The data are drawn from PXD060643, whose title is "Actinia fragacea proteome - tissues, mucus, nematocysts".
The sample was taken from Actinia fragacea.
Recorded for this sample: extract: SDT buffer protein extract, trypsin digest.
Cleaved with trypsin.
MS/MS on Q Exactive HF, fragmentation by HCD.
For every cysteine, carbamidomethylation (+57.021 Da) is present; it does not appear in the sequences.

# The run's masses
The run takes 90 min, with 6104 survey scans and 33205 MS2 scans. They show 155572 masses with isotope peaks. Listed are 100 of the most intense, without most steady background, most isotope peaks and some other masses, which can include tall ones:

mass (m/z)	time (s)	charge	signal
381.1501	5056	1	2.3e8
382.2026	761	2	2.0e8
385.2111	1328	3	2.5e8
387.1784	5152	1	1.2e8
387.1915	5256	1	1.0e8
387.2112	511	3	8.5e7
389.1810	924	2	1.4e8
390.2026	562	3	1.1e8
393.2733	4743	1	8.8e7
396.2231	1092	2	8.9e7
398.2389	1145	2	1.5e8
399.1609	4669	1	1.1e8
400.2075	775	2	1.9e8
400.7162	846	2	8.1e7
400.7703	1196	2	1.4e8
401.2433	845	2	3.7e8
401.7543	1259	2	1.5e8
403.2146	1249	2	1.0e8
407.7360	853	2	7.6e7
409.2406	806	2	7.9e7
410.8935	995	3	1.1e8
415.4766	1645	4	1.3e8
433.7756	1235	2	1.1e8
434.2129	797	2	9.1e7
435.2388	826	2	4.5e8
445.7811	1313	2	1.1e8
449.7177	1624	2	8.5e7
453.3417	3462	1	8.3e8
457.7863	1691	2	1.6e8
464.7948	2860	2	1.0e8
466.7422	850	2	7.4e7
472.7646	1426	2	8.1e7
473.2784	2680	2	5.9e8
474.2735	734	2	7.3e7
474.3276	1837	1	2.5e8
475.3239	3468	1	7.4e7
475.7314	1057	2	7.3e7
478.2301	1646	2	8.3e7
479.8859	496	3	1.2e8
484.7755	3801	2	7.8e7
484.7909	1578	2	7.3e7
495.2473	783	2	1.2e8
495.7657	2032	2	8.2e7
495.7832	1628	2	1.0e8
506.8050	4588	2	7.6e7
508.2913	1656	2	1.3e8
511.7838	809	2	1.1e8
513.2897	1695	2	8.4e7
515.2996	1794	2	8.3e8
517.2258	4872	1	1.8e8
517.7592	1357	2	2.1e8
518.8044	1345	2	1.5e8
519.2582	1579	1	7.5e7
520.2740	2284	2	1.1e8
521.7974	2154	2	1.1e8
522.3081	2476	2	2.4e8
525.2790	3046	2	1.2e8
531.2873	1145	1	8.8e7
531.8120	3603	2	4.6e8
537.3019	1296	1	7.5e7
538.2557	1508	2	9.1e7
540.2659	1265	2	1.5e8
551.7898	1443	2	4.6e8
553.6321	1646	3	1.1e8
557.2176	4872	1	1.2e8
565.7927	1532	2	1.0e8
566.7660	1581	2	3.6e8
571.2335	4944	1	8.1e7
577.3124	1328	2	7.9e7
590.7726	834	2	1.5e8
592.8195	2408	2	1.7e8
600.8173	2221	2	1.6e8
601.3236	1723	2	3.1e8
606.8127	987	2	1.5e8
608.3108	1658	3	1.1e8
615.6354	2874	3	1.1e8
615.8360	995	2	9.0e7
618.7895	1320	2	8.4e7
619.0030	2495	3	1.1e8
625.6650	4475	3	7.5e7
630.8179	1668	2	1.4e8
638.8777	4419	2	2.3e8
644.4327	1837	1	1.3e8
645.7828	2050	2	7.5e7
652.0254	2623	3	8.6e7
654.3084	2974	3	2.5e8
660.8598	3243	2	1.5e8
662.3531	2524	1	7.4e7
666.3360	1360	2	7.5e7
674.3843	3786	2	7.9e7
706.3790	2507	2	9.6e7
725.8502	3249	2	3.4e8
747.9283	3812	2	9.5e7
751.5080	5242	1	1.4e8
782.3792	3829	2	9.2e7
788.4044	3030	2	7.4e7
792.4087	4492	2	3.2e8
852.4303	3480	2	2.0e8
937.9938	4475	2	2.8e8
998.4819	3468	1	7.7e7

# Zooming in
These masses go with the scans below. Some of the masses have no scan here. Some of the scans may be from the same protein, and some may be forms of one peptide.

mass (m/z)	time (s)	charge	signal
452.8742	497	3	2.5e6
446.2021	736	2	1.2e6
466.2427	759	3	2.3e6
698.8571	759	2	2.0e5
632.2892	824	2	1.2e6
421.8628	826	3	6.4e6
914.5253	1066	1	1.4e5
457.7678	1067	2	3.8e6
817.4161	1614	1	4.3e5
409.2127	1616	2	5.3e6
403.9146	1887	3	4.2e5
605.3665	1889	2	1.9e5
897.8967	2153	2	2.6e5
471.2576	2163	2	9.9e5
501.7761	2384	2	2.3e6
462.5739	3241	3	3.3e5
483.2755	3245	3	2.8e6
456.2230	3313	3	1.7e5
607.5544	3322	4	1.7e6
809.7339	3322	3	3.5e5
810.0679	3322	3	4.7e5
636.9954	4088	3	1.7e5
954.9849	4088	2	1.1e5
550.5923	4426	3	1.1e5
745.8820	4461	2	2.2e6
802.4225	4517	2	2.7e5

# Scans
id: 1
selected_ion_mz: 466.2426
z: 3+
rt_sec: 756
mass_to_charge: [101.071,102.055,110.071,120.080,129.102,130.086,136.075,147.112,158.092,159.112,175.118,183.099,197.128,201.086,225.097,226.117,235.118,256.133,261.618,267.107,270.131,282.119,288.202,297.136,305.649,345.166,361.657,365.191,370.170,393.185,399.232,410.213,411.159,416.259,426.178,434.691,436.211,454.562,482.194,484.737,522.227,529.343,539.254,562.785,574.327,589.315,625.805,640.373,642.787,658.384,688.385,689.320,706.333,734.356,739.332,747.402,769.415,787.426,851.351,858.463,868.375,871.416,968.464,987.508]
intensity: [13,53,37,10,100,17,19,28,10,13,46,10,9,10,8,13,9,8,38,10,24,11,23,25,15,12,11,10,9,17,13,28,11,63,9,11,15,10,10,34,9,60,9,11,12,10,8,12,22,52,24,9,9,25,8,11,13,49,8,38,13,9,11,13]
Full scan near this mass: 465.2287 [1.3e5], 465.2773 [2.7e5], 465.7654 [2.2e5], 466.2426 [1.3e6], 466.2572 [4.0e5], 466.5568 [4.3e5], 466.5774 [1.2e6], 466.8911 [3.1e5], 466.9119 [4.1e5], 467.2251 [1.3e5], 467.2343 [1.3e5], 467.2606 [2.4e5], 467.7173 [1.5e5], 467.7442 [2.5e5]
What each peak is:
175.118  y1 +R
288.202  y2 +I
416.259  y3 +Q
529.343  y4 +I
658.384  y5 +E
787.426  y6 +E
858.463  y7 +A
987.508  y8 +E
562.785  y9^2+ +H
410.213  b4
539.254  b5 +E
270.131  b5^2+
305.649  b6^2+ +A
739.332  b7 +E
370.170  b7^2+
868.375  b8 +E
434.691  b8^2+
158.092  y1-NH3
399.232  y3-NH3
640.373  y5-H2O
769.415  y6-H2O
625.805  y11-H2O^2+
393.185  b4-NH3
522.227  b5-NH3
261.618  b5-NH3^2+
297.136  b6-NH3^2+
361.657  b7-NH3^2+
851.351  b8-NH3
426.178  b8-NH3^2+
201.086  internal-EA
225.097  internal-SH
267.107  internal-HE
282.119  internal-GSH
411.159  internal-GSHE
101.071  imm(Q)
102.055  imm(E)
110.071  imm(H)
Suggested sequence: KGSHEAEEIQIR (0.99)

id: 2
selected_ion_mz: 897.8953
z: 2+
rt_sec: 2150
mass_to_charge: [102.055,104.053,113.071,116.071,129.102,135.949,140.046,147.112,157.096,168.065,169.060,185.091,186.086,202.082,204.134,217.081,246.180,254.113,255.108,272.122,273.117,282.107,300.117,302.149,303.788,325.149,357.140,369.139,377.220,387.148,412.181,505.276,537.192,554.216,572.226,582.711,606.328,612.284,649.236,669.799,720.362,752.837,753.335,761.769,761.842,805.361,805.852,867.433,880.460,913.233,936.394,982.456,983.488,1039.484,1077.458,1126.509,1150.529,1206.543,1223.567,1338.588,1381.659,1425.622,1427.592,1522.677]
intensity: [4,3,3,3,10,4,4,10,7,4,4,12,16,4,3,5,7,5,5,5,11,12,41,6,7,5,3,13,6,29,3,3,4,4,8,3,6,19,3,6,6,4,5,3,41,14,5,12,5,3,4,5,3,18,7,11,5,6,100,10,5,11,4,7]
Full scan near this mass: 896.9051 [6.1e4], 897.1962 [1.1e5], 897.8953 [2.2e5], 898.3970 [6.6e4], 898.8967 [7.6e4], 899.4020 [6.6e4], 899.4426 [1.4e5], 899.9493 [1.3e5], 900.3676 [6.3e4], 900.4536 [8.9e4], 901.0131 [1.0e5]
What each peak is:
147.112  y1 +K
246.180  y2 +V
377.220  y3 +M
505.276  y4 +Q
606.328  y5 +T
720.362  y6 +N
867.433  y7 +F
982.456  y8 +D
1039.484  y9 +G
1126.509  y10 +S
1223.567  y11 +P
612.284  y11^2+
1338.588  y12 +D
669.799  y12^2+
1425.622  y13 +S
1522.677  y14 +P
761.842  y14^2+
805.361  y15^2+ +S
186.086  b2 +AN
273.117  b3 +S
572.226  b6 +PSD
129.102  y1-H2O
1206.543  y11-NH3
752.837  y14-H2O^2+
753.335  y14-NH3^2+
169.060  b2-NH3
255.108  b3-H2O
554.216  b6-H2O
157.096  internal-SP-CO
185.091  internal-SP
202.082  internal-NS
254.113  internal-SPS-H2O
272.122  internal-SPS
282.107  internal-PSD-H2O
300.117  internal-PSD
357.140  internal-DPSG
387.148  internal-SPSD
104.053  imm(M)
Suggested sequence: ANSPSDPSGDFNTQMVK (0.99)

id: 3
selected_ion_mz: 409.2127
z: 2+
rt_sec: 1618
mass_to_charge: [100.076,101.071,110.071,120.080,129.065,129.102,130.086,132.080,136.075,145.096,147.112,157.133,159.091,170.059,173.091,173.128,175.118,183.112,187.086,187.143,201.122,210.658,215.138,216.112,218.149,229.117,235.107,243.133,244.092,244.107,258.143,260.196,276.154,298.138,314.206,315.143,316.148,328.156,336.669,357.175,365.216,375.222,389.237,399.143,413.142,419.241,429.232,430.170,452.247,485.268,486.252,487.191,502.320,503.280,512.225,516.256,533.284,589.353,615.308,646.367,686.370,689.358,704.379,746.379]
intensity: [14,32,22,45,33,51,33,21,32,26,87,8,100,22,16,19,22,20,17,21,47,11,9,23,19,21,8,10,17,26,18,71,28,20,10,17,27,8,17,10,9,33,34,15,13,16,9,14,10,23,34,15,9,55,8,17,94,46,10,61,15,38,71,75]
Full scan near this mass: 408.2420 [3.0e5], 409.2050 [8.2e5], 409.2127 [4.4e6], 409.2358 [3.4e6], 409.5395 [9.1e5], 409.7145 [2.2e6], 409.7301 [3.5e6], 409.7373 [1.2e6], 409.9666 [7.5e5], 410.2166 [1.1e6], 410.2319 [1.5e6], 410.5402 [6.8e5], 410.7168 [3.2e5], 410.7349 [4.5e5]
What each peak is:
147.112  y1 +K
260.196  y2 +L
375.222  y3 +D
503.280  y4 +Q
689.358  y5 +W
746.379  y6 +G
129.065  b2 +AG
315.143  b3 +W
129.102  y1-H2O
130.086  y1-NH3
485.268  y4-H2O
486.252  y4-NH3
336.669  y5-NH3^2+
101.071  a2
357.175  internal-QDL
430.170  internal-WQD
487.191  internal-GWQD
159.091  imm(W)
Suggested sequence: AGWQDLK (0.99)

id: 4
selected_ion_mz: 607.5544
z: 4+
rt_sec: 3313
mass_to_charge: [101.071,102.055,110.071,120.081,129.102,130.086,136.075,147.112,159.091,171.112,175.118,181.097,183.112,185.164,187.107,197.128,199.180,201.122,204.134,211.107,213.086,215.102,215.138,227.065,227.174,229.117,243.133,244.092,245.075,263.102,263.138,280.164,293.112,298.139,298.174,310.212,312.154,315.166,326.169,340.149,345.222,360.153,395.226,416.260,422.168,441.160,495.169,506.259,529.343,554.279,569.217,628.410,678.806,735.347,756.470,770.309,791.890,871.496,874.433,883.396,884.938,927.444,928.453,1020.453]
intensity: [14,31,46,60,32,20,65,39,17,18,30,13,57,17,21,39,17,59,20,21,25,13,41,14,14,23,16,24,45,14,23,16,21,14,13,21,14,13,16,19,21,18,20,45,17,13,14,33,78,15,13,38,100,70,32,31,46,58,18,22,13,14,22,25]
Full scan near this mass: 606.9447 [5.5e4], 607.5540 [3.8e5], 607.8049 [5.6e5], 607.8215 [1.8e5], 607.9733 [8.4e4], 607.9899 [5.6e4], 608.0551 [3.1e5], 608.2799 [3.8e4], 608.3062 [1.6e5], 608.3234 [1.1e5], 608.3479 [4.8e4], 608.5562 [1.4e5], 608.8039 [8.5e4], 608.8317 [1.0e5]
What each peak is:
147.112  y1 +K
422.168  y3 +CD
770.309  y6 +GQY
883.396  y7 +L
1020.453  y8 +H
678.806  y12^2+
735.347  y13^2+ +L
791.890  y14^2+ +L
884.938  y16^2+ +SV
928.453  y17^2+ +S
229.117  b2 +EV
129.102  y1-H2O
130.086  y1-NH3
211.107  b2-H2O
340.149  b3-H2O
554.279  b5-H2O
102.055  a1
201.122  a2
101.071  imm(Q)
110.071  imm(H)
136.075  imm(Y)
Suggested sequence: EVELTSSVLLGAAHHLGQYCDK (0.99)

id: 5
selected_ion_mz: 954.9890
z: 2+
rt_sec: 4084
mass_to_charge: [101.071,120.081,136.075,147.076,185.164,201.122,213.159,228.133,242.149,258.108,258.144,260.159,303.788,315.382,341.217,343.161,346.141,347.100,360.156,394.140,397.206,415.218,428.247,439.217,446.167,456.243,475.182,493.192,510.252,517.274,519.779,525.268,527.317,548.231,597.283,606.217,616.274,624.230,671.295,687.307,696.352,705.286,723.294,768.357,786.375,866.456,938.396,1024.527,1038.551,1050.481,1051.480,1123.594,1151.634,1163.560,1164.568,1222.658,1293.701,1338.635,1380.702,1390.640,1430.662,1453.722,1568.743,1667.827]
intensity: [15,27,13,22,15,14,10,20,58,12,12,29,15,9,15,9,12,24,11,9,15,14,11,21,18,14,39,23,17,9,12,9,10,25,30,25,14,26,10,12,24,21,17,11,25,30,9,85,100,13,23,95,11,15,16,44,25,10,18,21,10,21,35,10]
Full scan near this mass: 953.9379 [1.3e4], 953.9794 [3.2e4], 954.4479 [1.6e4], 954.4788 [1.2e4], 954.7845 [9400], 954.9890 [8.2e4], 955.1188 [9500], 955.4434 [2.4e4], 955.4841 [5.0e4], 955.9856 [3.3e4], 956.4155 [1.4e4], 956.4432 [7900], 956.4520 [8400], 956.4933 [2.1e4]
What each peak is:
439.217  y3 +YEK
510.252  y4 +A
597.283  y5 +S
696.352  y6 +V
866.456  y8 +GI
1024.527  y10 +AS
1123.594  y11 +V
1222.658  y12 +V
1293.701  y13 +A
1453.722  y14 +C
1568.743  y15 +D
1667.827  y16 +V
242.149  b3 +AGI
341.217  b4 +V
456.243  b5 +D
616.274  b6 +C
687.307  b7 +A
786.375  b8 +V
258.144  y2-H2O
768.357  b8-H2O
101.071  a2
428.247  a5
185.164  internal-IV-CO
213.159  internal-IV
347.100  internal-DCA
446.167  internal-VDCA
136.075  imm(Y)
Suggested sequence: AGIVDCAVVASGIVSAYEK (0.99)

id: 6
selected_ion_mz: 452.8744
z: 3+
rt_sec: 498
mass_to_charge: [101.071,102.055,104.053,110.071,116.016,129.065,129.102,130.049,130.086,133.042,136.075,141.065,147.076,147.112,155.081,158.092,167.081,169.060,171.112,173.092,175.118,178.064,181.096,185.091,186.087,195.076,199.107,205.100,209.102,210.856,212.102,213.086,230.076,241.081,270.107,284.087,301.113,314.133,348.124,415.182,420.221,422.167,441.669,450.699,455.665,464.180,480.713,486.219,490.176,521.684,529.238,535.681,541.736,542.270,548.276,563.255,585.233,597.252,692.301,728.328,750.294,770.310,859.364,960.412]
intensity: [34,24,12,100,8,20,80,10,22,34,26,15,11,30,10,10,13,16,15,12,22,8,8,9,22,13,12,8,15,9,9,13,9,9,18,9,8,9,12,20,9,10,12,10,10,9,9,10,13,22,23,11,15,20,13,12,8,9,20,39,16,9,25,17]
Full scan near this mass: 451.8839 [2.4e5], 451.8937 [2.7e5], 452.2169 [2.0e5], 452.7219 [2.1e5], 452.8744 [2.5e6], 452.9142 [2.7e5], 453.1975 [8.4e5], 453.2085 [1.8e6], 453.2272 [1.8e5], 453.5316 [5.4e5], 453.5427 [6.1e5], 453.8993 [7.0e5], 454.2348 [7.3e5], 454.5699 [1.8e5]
Compared with scan 4, the neutral mass is about 1070.59 Da lighter. Recurring here: scan 4's y1, y3 and y6.
What each peak is:
147.112  y1 +K
422.167  y3 +CD
585.233  y4 +Y
770.310  y6 +GQ
129.065  b2 +GA
129.102  y1-H2O
130.086  y1-NH3
101.071  a2
110.071  imm(H)
133.042  imm(C(cam))
136.075  imm(Y)
Suggested sequence: GAAHHLGQYCDK (0.85)

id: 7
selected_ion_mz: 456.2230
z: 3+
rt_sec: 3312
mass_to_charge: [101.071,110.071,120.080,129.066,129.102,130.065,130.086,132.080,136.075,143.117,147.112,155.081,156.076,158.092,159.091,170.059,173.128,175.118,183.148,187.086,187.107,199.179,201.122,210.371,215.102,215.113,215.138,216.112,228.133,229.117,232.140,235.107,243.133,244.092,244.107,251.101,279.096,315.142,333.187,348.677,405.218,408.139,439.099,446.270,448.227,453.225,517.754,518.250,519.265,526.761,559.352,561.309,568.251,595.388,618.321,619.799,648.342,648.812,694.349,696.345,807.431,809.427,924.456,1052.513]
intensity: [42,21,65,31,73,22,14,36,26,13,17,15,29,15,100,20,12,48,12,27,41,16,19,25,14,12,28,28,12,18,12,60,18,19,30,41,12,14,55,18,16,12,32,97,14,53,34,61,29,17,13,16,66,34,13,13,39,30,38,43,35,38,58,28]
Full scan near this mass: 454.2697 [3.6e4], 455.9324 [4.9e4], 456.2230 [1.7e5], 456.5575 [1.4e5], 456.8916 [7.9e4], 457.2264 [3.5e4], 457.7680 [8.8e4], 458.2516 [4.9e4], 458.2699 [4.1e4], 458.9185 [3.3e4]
Compared with scan 3, this peptide measures about 549.24 Da heavier. Shared peaks include that scan's b2 and b3. Shifted by that mass: scan 3's y1 to 696.345 (y5 here), y2 to 809.427 (y6 here), y3 to 924.456 (y7 here), y4 to 1052.513 (y8 here).
What each peak is:
175.118  y1 +R
453.225  y3 +FM
568.251  y4 +D
696.345  y5 +K
348.677  y5^2+
809.427  y6 +L
405.218  y6^2+
924.456  y7 +D
1052.513  y8 +Q
526.761  y8^2+
619.799  y9^2+ +W
129.066  b2 +AG
315.142  b3 +W
158.092  y1-NH3
517.754  y8-H2O^2+
518.250  y8-NH3^2+
101.071  a2
120.080  imm(F)
159.091  imm(W)
Suggested sequence: AGWQDLKDFMR (0.99)

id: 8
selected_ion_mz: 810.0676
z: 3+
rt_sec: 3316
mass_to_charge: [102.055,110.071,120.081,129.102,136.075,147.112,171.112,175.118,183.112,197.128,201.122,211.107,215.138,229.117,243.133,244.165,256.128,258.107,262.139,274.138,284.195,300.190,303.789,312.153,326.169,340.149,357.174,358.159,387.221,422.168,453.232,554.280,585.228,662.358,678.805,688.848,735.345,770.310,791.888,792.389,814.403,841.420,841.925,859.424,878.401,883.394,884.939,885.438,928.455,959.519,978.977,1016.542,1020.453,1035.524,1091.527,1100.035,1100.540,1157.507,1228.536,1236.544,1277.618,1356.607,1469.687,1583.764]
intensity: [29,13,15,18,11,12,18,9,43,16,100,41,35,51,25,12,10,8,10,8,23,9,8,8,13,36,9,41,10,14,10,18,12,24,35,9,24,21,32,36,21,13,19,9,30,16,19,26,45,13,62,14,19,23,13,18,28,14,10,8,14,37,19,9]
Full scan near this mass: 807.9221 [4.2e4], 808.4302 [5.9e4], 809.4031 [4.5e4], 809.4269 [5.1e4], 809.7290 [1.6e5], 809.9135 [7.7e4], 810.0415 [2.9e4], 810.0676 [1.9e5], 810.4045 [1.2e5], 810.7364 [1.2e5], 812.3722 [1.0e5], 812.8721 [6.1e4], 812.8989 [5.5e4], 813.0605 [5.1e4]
What each peak is:
147.112  y1 +K
262.139  y2 +D
422.168  y3 +C
585.228  y4 +Y
770.310  y6 +GQ
883.394  y7 +L
1020.453  y8 +H
1157.507  y9 +H
1228.536  y10 +A
1356.607  y12 +GA
678.805  y12^2+
1469.687  y13 +L
735.345  y13^2+
791.888  y14^2+ +L
841.420  y15^2+ +V
884.939  y16^2+ +S
928.455  y17^2+ +S
978.977  y18^2+ +T
1035.524  y19^2+ +L
1100.035  y20^2+ +E
229.117  b2 +EV
358.159  b3 +E
129.102  y1-H2O
1091.527  y20-NH3^2+
211.107  b2-H2O
340.149  b3-H2O
453.232  b4-H2O
554.280  b5-H2O
102.055  a1
201.122  a2
171.112  internal-LG
197.128  internal-LT-H2O
215.138  internal-LT
243.133  internal-EL
256.128  internal-SSV-H2O
274.138  internal-SSV
284.195  internal-LLG
300.190  internal-SVL
387.221  internal-SSVL
110.071  imm(H)
136.075  imm(Y)
792.389  y14^2+ isotope
841.925  y15^2+ isotope
885.438  y16^2+ isotope
1100.540  y20^2+ isotope
Suggested sequence: EVELTSSVLLGAAHHLGQYCDK isolated at M+1 (0.99)

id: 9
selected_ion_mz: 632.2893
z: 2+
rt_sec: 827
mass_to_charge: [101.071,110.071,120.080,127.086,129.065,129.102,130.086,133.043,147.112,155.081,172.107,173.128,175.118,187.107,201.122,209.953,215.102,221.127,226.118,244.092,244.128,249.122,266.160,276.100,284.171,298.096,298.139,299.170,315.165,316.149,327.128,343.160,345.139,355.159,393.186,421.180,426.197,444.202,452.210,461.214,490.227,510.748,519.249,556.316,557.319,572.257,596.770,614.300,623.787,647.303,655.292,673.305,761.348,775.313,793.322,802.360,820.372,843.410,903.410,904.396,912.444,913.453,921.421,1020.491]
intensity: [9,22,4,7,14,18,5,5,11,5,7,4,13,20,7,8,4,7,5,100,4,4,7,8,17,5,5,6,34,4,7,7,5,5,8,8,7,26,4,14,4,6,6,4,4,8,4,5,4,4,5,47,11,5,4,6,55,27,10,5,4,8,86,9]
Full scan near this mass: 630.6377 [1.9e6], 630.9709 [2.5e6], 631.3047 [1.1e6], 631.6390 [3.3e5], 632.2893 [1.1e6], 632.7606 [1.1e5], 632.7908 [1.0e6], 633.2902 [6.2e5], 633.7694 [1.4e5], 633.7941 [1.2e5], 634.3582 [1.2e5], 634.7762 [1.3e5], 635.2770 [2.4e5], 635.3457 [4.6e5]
What each peak is:
147.112  y1 +K
284.171  y2 +H
572.257  y4 +QC
673.305  y5 +T
921.421  y7 +TF
461.214  y7^2+
1020.491  y8 +V
510.748  y8^2+
596.770  y10^2+ +GD
129.065  b2 +AG
244.092  b3 +D
343.160  b4 +V
444.202  b5 +T
820.372  b8 +FTQ
129.102  y1-H2O
130.086  y1-NH3
266.160  y2-H2O
655.292  y5-H2O
903.410  y7-H2O
904.396  y7-NH3
452.210  y7-H2O^2+
426.197  b5-H2O
101.071  a2
315.165  a4
173.128  internal-VT-CO
187.107  internal-DV-CO
201.122  internal-VT
215.102  internal-DV
221.127  internal-TF-CO
249.122  internal-TF
298.096  internal-CH
298.139  internal-DVT-H2O
316.149  internal-DVT
110.071  imm(H)
120.080  imm(F)
133.043  imm(C(cam))
Suggested sequence: AGDVTFTQCHK (0.99)

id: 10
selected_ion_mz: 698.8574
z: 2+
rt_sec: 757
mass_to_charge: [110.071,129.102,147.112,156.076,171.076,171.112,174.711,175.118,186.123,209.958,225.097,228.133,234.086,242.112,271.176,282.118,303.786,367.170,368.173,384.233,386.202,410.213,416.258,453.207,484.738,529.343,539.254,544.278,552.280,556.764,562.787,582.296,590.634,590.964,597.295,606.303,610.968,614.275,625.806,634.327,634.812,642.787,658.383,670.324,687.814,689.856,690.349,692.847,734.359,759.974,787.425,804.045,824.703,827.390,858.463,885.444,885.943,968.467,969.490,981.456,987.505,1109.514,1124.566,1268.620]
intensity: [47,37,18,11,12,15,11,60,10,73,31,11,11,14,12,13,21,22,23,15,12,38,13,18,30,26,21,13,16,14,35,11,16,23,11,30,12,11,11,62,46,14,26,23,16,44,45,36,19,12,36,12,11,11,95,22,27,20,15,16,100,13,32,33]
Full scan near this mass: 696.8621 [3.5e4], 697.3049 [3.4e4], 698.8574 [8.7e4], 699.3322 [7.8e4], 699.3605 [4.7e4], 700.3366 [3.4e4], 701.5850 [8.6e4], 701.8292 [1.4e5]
The same neutral mass as scan 1, at another charge and at about the same time. The peaks in common include scan 1's y1, y3, y4, y5, y6, y7, y8 and y9^2+.
What each peak is:
175.118  y1 +R
416.258  y3 +QI
529.343  y4 +I
658.383  y5 +E
787.425  y6 +E
858.463  y7 +A
987.505  y8 +E
1124.566  y9 +H
562.787  y9^2+
606.303  y10^2+ +S
1268.620  y11 +G
634.812  y11^2+
186.123  b2 +KG
410.213  b4 +SH
539.254  b5 +E
981.456  b9
1109.514  b10 +Q
271.176  y2-NH3
969.490  y8-H2O
597.295  y10-H2O^2+
625.806  y11-H2O^2+
689.856  prec-H2O^2+
690.349  prec-NH3^2+
225.097  internal-SH
282.118  internal-GSH
110.071  imm(H)
Suggested sequence: KGSHEAEEIQIR (0.99)

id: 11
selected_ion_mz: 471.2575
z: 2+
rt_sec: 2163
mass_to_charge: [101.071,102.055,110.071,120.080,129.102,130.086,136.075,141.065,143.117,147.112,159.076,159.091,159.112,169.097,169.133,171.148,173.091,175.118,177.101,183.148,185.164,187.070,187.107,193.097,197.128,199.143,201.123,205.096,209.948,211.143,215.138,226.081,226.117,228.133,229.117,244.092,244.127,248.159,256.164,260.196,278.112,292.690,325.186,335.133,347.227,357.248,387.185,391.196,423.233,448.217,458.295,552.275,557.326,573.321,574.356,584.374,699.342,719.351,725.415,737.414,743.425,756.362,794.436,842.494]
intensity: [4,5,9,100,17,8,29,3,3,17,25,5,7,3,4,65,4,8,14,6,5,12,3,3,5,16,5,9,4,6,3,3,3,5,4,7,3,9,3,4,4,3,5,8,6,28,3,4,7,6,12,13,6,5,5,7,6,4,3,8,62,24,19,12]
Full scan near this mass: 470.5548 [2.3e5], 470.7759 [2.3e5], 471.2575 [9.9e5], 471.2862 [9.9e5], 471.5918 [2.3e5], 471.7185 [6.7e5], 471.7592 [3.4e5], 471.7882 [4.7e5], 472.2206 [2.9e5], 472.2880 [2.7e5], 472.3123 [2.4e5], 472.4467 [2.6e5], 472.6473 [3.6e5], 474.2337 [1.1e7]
What each peak is:
147.112  y1 +K
248.159  y2 +T
347.227  y3 +V
574.356  y5 +NL
737.414  y6 +Y
794.436  y7 +G
205.096  b2 +FG
129.102  y1-H2O
130.086  y1-NH3
557.326  y5-NH3
177.101  a2
335.133  internal-GYN
391.196  internal-YNL
448.217  internal-GYNL
120.080  imm(F)
136.075  imm(Y)
Suggested sequence: FGYNLVTK (0.99)

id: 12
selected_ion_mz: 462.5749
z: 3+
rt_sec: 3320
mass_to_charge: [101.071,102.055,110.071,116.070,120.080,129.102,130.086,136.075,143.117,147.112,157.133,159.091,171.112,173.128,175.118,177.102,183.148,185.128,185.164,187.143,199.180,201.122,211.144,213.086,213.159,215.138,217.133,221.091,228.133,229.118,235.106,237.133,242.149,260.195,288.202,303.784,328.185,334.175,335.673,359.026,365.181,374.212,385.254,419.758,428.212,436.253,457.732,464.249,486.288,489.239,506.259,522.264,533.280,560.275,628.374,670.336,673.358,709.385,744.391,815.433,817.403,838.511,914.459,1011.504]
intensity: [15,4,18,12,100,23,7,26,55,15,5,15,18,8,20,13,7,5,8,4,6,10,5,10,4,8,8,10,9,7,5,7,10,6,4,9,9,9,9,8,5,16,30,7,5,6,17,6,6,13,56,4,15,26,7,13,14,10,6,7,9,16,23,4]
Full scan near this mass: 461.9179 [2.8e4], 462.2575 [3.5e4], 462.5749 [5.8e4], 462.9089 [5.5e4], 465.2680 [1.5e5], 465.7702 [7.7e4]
What each peak is:
175.118  y1 +R
533.280  y5
670.336  y6 +H
335.673  y6^2+
817.403  y7 +F
914.459  y8 +P
457.732  y8^2+
1011.504  y9 +P
506.259  y9^2+
171.112  b2 +GL
228.133  b3 +G
143.117  a2
110.071  imm(H)
120.080  imm(F)
Suggested sequence: GLGFPPFHGGPFR (0.99)

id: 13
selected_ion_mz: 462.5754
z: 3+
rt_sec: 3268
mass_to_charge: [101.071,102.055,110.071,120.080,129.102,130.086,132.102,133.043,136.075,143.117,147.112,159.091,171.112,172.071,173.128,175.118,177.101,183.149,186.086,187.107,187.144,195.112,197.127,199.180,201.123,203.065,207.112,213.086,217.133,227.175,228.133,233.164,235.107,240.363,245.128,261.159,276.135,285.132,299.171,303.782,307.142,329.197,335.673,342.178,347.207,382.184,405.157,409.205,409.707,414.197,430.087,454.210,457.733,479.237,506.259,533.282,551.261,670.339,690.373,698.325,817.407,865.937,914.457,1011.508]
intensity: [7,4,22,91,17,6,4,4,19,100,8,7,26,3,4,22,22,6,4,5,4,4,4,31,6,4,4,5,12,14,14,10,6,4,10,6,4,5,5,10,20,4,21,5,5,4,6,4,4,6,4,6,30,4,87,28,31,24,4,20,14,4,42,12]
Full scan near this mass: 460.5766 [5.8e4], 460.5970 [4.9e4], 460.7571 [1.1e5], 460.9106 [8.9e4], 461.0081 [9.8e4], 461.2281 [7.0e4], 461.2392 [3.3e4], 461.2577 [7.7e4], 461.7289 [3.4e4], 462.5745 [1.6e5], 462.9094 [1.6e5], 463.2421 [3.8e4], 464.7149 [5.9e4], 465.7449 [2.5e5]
Same precursor as scan 12. Shared peaks include that scan's y5, y6, y6^2+, y7, y8, y8^2+, y9 and y9^2+.
What each peak is:
175.118  y1 +R
533.282  y5
670.339  y6 +H
335.673  y6^2+
817.407  y7 +F
409.205  y7^2+
914.457  y8 +P
457.733  y8^2+
1011.508  y9 +P
506.259  y9^2+
171.112  b2 +GL
228.133  b3 +G
143.117  a2
195.112  internal-PP
217.133  internal-FP-CO
245.128  internal-FP
285.132  internal-FH
342.178  internal-FPP
382.184  internal-PFH
479.237  internal-PPFH
110.071  imm(H)
120.080  imm(F)
409.707  y7^2+ isotope
Suggested sequence: GLGFPPFHGGPFR (0.99)

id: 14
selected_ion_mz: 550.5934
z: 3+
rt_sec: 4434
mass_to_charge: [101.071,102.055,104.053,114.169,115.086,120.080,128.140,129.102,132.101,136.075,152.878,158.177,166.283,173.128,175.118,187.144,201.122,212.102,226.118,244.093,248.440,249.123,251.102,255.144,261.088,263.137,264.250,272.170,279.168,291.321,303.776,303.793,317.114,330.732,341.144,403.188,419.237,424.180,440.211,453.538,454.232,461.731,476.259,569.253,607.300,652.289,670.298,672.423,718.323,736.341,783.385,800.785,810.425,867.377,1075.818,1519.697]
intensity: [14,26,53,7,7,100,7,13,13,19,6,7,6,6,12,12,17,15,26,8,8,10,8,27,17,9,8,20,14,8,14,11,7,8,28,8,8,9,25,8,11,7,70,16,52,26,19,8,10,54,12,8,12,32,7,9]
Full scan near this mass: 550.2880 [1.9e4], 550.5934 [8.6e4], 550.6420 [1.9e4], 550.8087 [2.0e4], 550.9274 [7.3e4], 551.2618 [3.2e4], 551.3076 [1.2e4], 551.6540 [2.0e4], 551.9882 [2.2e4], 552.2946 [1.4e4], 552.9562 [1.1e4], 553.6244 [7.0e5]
What each peak is:
175.118  y1 +R
272.170  y2 +P
419.237  y3 +F
476.259  y4 +G
607.300  y5 +M
736.341  y6 +E
867.377  y7 +M
212.102  b2 +PN
341.144  b3 +E
440.211  b4 +V
569.253  b5 +E
670.298  b6 +T
783.385  b7 +L
255.144  y2-NH3
652.289  b6-H2O
244.093  internal-NE
261.088  internal-ME
102.055  imm(E)
104.053  imm(M)
120.080  imm(F)
Suggested sequence: PNEVETLMEMGFPR (0.99)

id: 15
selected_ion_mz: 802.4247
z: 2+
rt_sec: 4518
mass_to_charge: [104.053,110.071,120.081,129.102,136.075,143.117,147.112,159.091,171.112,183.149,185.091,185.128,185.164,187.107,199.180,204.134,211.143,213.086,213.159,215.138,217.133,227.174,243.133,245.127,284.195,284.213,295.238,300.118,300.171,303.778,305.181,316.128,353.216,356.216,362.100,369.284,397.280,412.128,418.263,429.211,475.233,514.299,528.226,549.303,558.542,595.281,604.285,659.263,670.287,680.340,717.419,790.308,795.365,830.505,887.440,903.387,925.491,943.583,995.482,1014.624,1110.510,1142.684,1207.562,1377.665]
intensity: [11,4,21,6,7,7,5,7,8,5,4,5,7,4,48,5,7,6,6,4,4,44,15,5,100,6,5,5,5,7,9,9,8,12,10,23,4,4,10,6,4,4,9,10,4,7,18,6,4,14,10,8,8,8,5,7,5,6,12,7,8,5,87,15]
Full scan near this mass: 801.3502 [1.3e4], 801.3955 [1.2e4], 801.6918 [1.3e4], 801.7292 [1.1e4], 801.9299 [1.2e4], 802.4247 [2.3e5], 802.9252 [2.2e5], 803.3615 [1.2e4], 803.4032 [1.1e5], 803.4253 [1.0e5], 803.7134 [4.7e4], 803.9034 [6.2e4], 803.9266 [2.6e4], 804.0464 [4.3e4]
What each peak is:
147.112  y1 +K
204.134  y2 +G
305.181  y3 +T
418.263  y4 +L
549.303  y5 +M
680.340  y6 +M
795.365  y7 +D
995.482  y9 +SL
1110.510  y10 +D
1207.562  y11 +P
604.285  y11^2+
1377.665  y13 +GL
227.174  b2 +LI
284.195  b3 +G
397.280  b4 +L
129.102  y1-H2O
187.107  y2-NH3
595.281  y11-H2O^2+
199.180  a2
369.284  a4
143.117  internal-IG-CO
171.112  internal-IG
183.149  internal-LP-CO
185.091  internal-PD-CO
211.143  internal-LP
213.086  internal-PD
215.138  internal-LT
300.118  internal-PDS
528.226  internal-PDSLD
659.263  internal-PDSLDM
104.053  imm(M)
Suggested sequence: LIGLPDSLDMMLTGK (0.99)

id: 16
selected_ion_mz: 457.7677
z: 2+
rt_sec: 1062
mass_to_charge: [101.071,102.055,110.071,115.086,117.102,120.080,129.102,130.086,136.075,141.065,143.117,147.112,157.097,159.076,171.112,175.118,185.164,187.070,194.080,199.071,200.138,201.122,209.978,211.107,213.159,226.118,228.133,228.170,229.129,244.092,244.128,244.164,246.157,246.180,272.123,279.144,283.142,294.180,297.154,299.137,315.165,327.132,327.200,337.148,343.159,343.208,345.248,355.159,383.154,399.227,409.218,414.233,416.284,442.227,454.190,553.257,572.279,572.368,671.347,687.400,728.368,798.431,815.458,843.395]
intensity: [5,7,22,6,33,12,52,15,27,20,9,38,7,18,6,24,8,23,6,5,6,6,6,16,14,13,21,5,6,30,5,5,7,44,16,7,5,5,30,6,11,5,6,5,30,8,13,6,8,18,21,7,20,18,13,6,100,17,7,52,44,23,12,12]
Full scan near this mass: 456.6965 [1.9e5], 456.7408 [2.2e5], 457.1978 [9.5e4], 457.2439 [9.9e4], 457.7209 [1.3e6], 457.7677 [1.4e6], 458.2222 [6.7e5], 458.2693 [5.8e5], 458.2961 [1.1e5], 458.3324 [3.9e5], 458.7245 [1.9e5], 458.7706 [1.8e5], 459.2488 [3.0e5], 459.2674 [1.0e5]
What each peak is:
147.112  y1 +K
246.180  y2 +V
345.248  y3 +V
416.284  y4 +A
572.368  y6 +GV
687.400  y7 +D
815.458  y8 +Q
228.133  b2 +VQ
343.159  b3 +D
129.102  y1-H2O
130.086  y1-NH3
228.170  y2-H2O
798.431  y8-NH3
399.227  y8-H2O^2+
211.107  b2-NH3
383.154  b4-NH3
553.257  b6-NH3
200.138  a2
315.165  a3
272.123  internal-DGV
327.200  internal-GVAV
101.071  imm(Q)
Suggested sequence: VQDGVAVVK (0.99)

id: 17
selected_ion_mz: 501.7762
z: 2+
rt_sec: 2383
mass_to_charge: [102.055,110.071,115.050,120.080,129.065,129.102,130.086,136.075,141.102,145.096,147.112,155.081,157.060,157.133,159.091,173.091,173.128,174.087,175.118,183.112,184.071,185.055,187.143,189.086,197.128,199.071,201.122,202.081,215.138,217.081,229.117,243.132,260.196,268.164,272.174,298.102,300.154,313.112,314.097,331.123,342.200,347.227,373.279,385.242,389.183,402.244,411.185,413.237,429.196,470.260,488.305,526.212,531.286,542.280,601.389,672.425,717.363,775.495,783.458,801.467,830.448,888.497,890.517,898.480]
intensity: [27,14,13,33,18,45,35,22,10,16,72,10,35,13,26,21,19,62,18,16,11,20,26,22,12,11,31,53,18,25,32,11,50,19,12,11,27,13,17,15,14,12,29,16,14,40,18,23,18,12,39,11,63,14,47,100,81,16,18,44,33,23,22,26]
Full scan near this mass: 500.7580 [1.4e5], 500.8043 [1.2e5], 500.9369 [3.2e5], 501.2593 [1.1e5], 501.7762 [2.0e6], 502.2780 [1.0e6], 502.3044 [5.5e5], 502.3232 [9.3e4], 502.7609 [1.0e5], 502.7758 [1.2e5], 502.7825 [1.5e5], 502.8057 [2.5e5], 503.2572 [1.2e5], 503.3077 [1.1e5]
What each peak is:
147.112  y1 +K
260.196  y2 +L
373.279  y3 +I
488.305  y4 +D
601.389  y5 +L
672.425  y6 +A
801.467  y7 +E
888.497  y8 +S
202.081  b2 +NS
331.123  b3 +E
129.102  y1-H2O
130.086  y1-NH3
783.458  y7-H2O
184.071  b2-H2O
185.055  b2-NH3
313.112  b3-H2O
314.097  b3-NH3
174.087  a2
300.154  internal-ALD
342.200  internal-LDI
413.237  internal-ALDI
429.196  internal-EALD
102.055  imm(E)
Suggested sequence: NSEALDILK (0.99)

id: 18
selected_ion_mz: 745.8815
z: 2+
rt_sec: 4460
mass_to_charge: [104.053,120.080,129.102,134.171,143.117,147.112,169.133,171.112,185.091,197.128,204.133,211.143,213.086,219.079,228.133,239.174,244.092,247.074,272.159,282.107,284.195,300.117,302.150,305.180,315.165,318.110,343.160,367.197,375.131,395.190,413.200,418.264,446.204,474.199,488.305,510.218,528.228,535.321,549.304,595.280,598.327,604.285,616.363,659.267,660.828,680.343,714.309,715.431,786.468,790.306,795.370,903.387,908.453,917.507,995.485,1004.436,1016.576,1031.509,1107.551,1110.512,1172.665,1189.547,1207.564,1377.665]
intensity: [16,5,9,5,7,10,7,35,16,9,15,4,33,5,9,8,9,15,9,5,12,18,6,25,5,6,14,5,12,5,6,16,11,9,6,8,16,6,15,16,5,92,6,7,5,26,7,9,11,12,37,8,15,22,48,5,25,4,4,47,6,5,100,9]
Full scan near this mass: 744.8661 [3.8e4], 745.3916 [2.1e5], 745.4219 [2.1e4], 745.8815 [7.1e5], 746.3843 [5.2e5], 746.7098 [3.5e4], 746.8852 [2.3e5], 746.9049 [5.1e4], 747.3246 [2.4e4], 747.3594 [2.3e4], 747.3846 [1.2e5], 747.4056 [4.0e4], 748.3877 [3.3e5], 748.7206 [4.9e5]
Against scan 15, the neutral mass is about 113.09 Da lighter. Recurring here: scan 15's y5, y6, y7, y9, y10, y11, y11^2+ and y13. Shifted by that mass: that scan's b3 to 171.112 (b2 here), b4 to 284.195 (b3 here).
What each peak is:
147.112  y1 +K
204.133  y2 +G
305.180  y3 +T
418.264  y4 +L
549.304  y5 +M
680.343  y6 +M
795.370  y7 +D
908.453  y8 +L
995.485  y9 +S
1110.512  y10 +D
1207.564  y11 +P
604.285  y11^2+
660.828  y12^2+ +L
1377.665  y13 +G
171.112  b2 +IG
284.195  b3 +L
129.102  y1-H2O
1189.547  y11-H2O
595.280  y11-H2O^2+
143.117  a2
185.091  internal-PD-CO
211.143  internal-LP
213.086  internal-PD
219.079  internal-DM-CO
247.074  internal-DM
272.159  internal-LTG
282.107  internal-PDS-H2O
300.117  internal-PDS
413.200  internal-LPDS
528.228  internal-PDSLD
659.267  internal-PDSLDM
104.053  imm(M)
Suggested sequence: IGLPDSLDMMLTGK (0.99)

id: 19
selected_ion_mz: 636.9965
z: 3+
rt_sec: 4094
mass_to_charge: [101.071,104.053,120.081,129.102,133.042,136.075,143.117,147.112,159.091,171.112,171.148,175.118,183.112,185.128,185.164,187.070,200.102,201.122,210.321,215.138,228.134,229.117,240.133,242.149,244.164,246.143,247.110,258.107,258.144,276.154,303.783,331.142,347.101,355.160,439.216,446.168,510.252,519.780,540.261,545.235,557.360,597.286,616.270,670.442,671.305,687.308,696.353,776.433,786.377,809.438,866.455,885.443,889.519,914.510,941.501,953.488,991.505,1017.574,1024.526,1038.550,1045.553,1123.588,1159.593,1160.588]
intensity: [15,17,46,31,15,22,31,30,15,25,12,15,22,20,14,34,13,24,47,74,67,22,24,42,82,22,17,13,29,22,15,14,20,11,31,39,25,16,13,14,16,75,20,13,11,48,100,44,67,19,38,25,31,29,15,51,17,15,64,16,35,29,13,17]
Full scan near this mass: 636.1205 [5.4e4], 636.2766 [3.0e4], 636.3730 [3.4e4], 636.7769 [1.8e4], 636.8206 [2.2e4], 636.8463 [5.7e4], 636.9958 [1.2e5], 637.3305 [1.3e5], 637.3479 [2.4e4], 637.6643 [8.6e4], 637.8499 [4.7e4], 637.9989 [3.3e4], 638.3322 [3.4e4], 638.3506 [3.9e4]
The same neutral mass as scan 5, in a different charge state and at about the same time. Recurring here: that scan's b8, y3, y4, y5, y6, y8, y10 and y11.
What each peak is:
147.112  y1 +K
276.154  y2 +E
439.216  y3 +Y
510.252  y4 +A
597.286  y5 +S
696.353  y6 +V
809.438  y7 +I
866.455  y8 +G
953.488  y9 +S
1024.526  y10 +A
1123.588  y11 +V
242.149  b3 +AGI
616.270  b6 +VDC
687.308  b7 +A
786.377  b8 +V
885.443  b9 +V
129.102  y1-H2O
258.144  y2-H2O
101.071  a2
143.117  internal-GI-CO
171.112  internal-GI
331.142  internal-CAV
347.101  internal-DCA
446.168  internal-VDCA
133.042  imm(C(cam))
136.075  imm(Y)
Suggested sequence: AGIVDCAVVASGIVSAYEK (0.99)

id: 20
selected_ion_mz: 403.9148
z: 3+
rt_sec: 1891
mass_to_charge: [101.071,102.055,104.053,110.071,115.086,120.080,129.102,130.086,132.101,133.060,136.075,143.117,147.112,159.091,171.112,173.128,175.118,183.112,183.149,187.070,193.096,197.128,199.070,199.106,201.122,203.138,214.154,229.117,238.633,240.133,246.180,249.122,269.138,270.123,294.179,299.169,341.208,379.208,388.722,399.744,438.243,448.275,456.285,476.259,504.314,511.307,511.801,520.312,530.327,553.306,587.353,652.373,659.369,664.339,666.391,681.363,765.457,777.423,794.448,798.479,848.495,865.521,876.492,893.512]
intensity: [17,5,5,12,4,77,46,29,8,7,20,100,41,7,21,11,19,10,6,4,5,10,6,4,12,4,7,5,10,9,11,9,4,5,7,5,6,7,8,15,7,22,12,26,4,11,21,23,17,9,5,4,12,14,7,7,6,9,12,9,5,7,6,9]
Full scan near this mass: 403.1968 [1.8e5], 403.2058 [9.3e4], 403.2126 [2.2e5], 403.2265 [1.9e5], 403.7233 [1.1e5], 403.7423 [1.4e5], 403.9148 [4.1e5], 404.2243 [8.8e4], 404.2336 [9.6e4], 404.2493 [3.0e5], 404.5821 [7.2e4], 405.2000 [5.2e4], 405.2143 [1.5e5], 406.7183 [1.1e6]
What each peak is:
147.112  y1 +K
246.180  y2 +V
798.479  y7
399.744  y7^2+
456.285  y8^2+ +L
520.312  y9^2+ +Q
171.112  b2 +GI
299.169  b3 +Q
129.102  y1-H2O
130.086  y1-NH3
511.307  y9-H2O^2+
511.801  y9-NH3^2+
143.117  a2
101.071  imm(Q)
102.055  imm(E)
Suggested sequence: GIQLGRPELVK (0.99)

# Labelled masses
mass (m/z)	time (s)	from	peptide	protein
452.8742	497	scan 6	GAAHHLGQYCDK	NADH dehydrogenase [ubiquinone] 1 alpha subcomplex subunit 8 (A0A6P8HVU3)
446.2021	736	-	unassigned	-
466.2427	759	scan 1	KGSHEAEEIQIR	Trifunctional enzyme subunit alpha, mitochondrial (A0A6P8ITU5)
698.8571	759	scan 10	KGSHEAEEIQIR	Trifunctional enzyme subunit alpha, mitochondrial (A0A6P8ITU5)
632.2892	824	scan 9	AGDVTFTQCHK	Serine-arginine protein 55-like (A0A6P8IXE9)
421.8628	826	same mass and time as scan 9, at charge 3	AGDVTFTQCHK	Serine-arginine protein 55-like (A0A6P8IXE9)
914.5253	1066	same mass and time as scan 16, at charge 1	VQDGVAVVK	Trifunctional enzyme subunit alpha, mitochondrial (A0A6P8ITU5)
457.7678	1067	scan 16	VQDGVAVVK	Trifunctional enzyme subunit alpha, mitochondrial (A0A6P8ITU5)
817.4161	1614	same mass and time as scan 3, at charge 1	AGWQDLK	Serine-arginine protein 55-like (A0A6P8IXE9)
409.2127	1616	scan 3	AGWQDLK	Serine-arginine protein 55-like (A0A6P8IXE9)
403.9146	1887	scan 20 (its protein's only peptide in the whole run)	GIQLGRPELVK	Actin cytoskeleton-regulatory complex protein SLA1-like (A0A6P8J7T8) (rests on one peptide)
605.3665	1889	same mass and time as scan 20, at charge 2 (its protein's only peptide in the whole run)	GIQLGRPELVK	Actin cytoskeleton-regulatory complex protein SLA1-like (A0A6P8J7T8) (rests on one peptide)
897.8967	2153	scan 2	ANSPSDPSGDFNTQMVK	Ubiquitin carboxyl-terminal hydrolase (A0A6P8HA04)
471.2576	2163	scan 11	FGYNLVTK	Succinate--CoA ligase [GDP-forming] subunit beta, mitochondrial (A0A6P8IUW5)
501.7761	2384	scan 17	NSEALDILK	Trifunctional enzyme subunit alpha, mitochondrial (A0A6P8ITU5)
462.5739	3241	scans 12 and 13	GLGFPPFHGGPFR	Trifunctional enzyme subunit alpha, mitochondrial (A0A6P8ITU5)
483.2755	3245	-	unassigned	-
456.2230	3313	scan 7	AGWQDLKDFMR	Serine-arginine protein 55-like (A0A6P8IXE9)
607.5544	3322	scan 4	EVELTSSVLLGAAHHLGQYCDK	NADH dehydrogenase [ubiquinone] 1 alpha subcomplex subunit 8 (A0A6P8HVU3)
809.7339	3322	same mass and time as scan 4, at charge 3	EVELTSSVLLGAAHHLGQYCDK	NADH dehydrogenase [ubiquinone] 1 alpha subcomplex subunit 8 (A0A6P8HVU3)
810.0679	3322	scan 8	EVELTSSVLLGAAHHLGQYCDK isolated at M+1	NADH dehydrogenase [ubiquinone] 1 alpha subcomplex subunit 8 (A0A6P8HVU3)
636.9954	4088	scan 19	AGIVDCAVVASGIVSAYEK	Succinate--CoA ligase [GDP-forming] subunit beta, mitochondrial (A0A6P8IUW5)
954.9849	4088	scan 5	AGIVDCAVVASGIVSAYEK	Succinate--CoA ligase [GDP-forming] subunit beta, mitochondrial (A0A6P8IUW5)
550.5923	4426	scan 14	PNEVETLMEMGFPR	UBX domain-containing protein 1-A-like (A0A6P8HQG7)
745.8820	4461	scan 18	IGLPDSLDMMLTGK	Trifunctional enzyme subunit alpha, mitochondrial (A0A6P8ITU5)
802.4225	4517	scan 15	LIGLPDSLDMMLTGK	Trifunctional enzyme subunit alpha, mitochondrial (A0A6P8ITU5)

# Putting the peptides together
- Scans 1, 10, 12, 13, 15, 16, 17 and 18: 6 peptides of Trifunctional enzyme subunit alpha, mitochondrial (LOC116304116, A0A6P8ITU5, Actinia tenebrosa). These scans cover residues 53-61, 199-213, 657-665, 672-683 and 714-726 of its 772 residues.
- Scans 3, 7 and 9: 3 peptides of Serine-arginine protein 55-like (LOC116306158, A0A6P8IXE9, Actinia tenebrosa). These scans cover residues 123-133 and 135-145 of its 245 residues.
- Scans 4, 6 and 8: 2 peptides of NADH dehydrogenase [ubiquinone] 1 alpha subcomplex subunit 8 (LOC116296624, A0A6P8HVU3, Actinia tenebrosa). These scans cover residues 17-38 of its 128 residues.
- Scans 5, 11 and 19: 2 peptides of Succinate--CoA ligase [GDP-forming] subunit beta, mitochondrial (LOC116305138, A0A6P8IUW5, Actinia tenebrosa). These scans cover residues 125-132 and 368-386 of its 435 residues.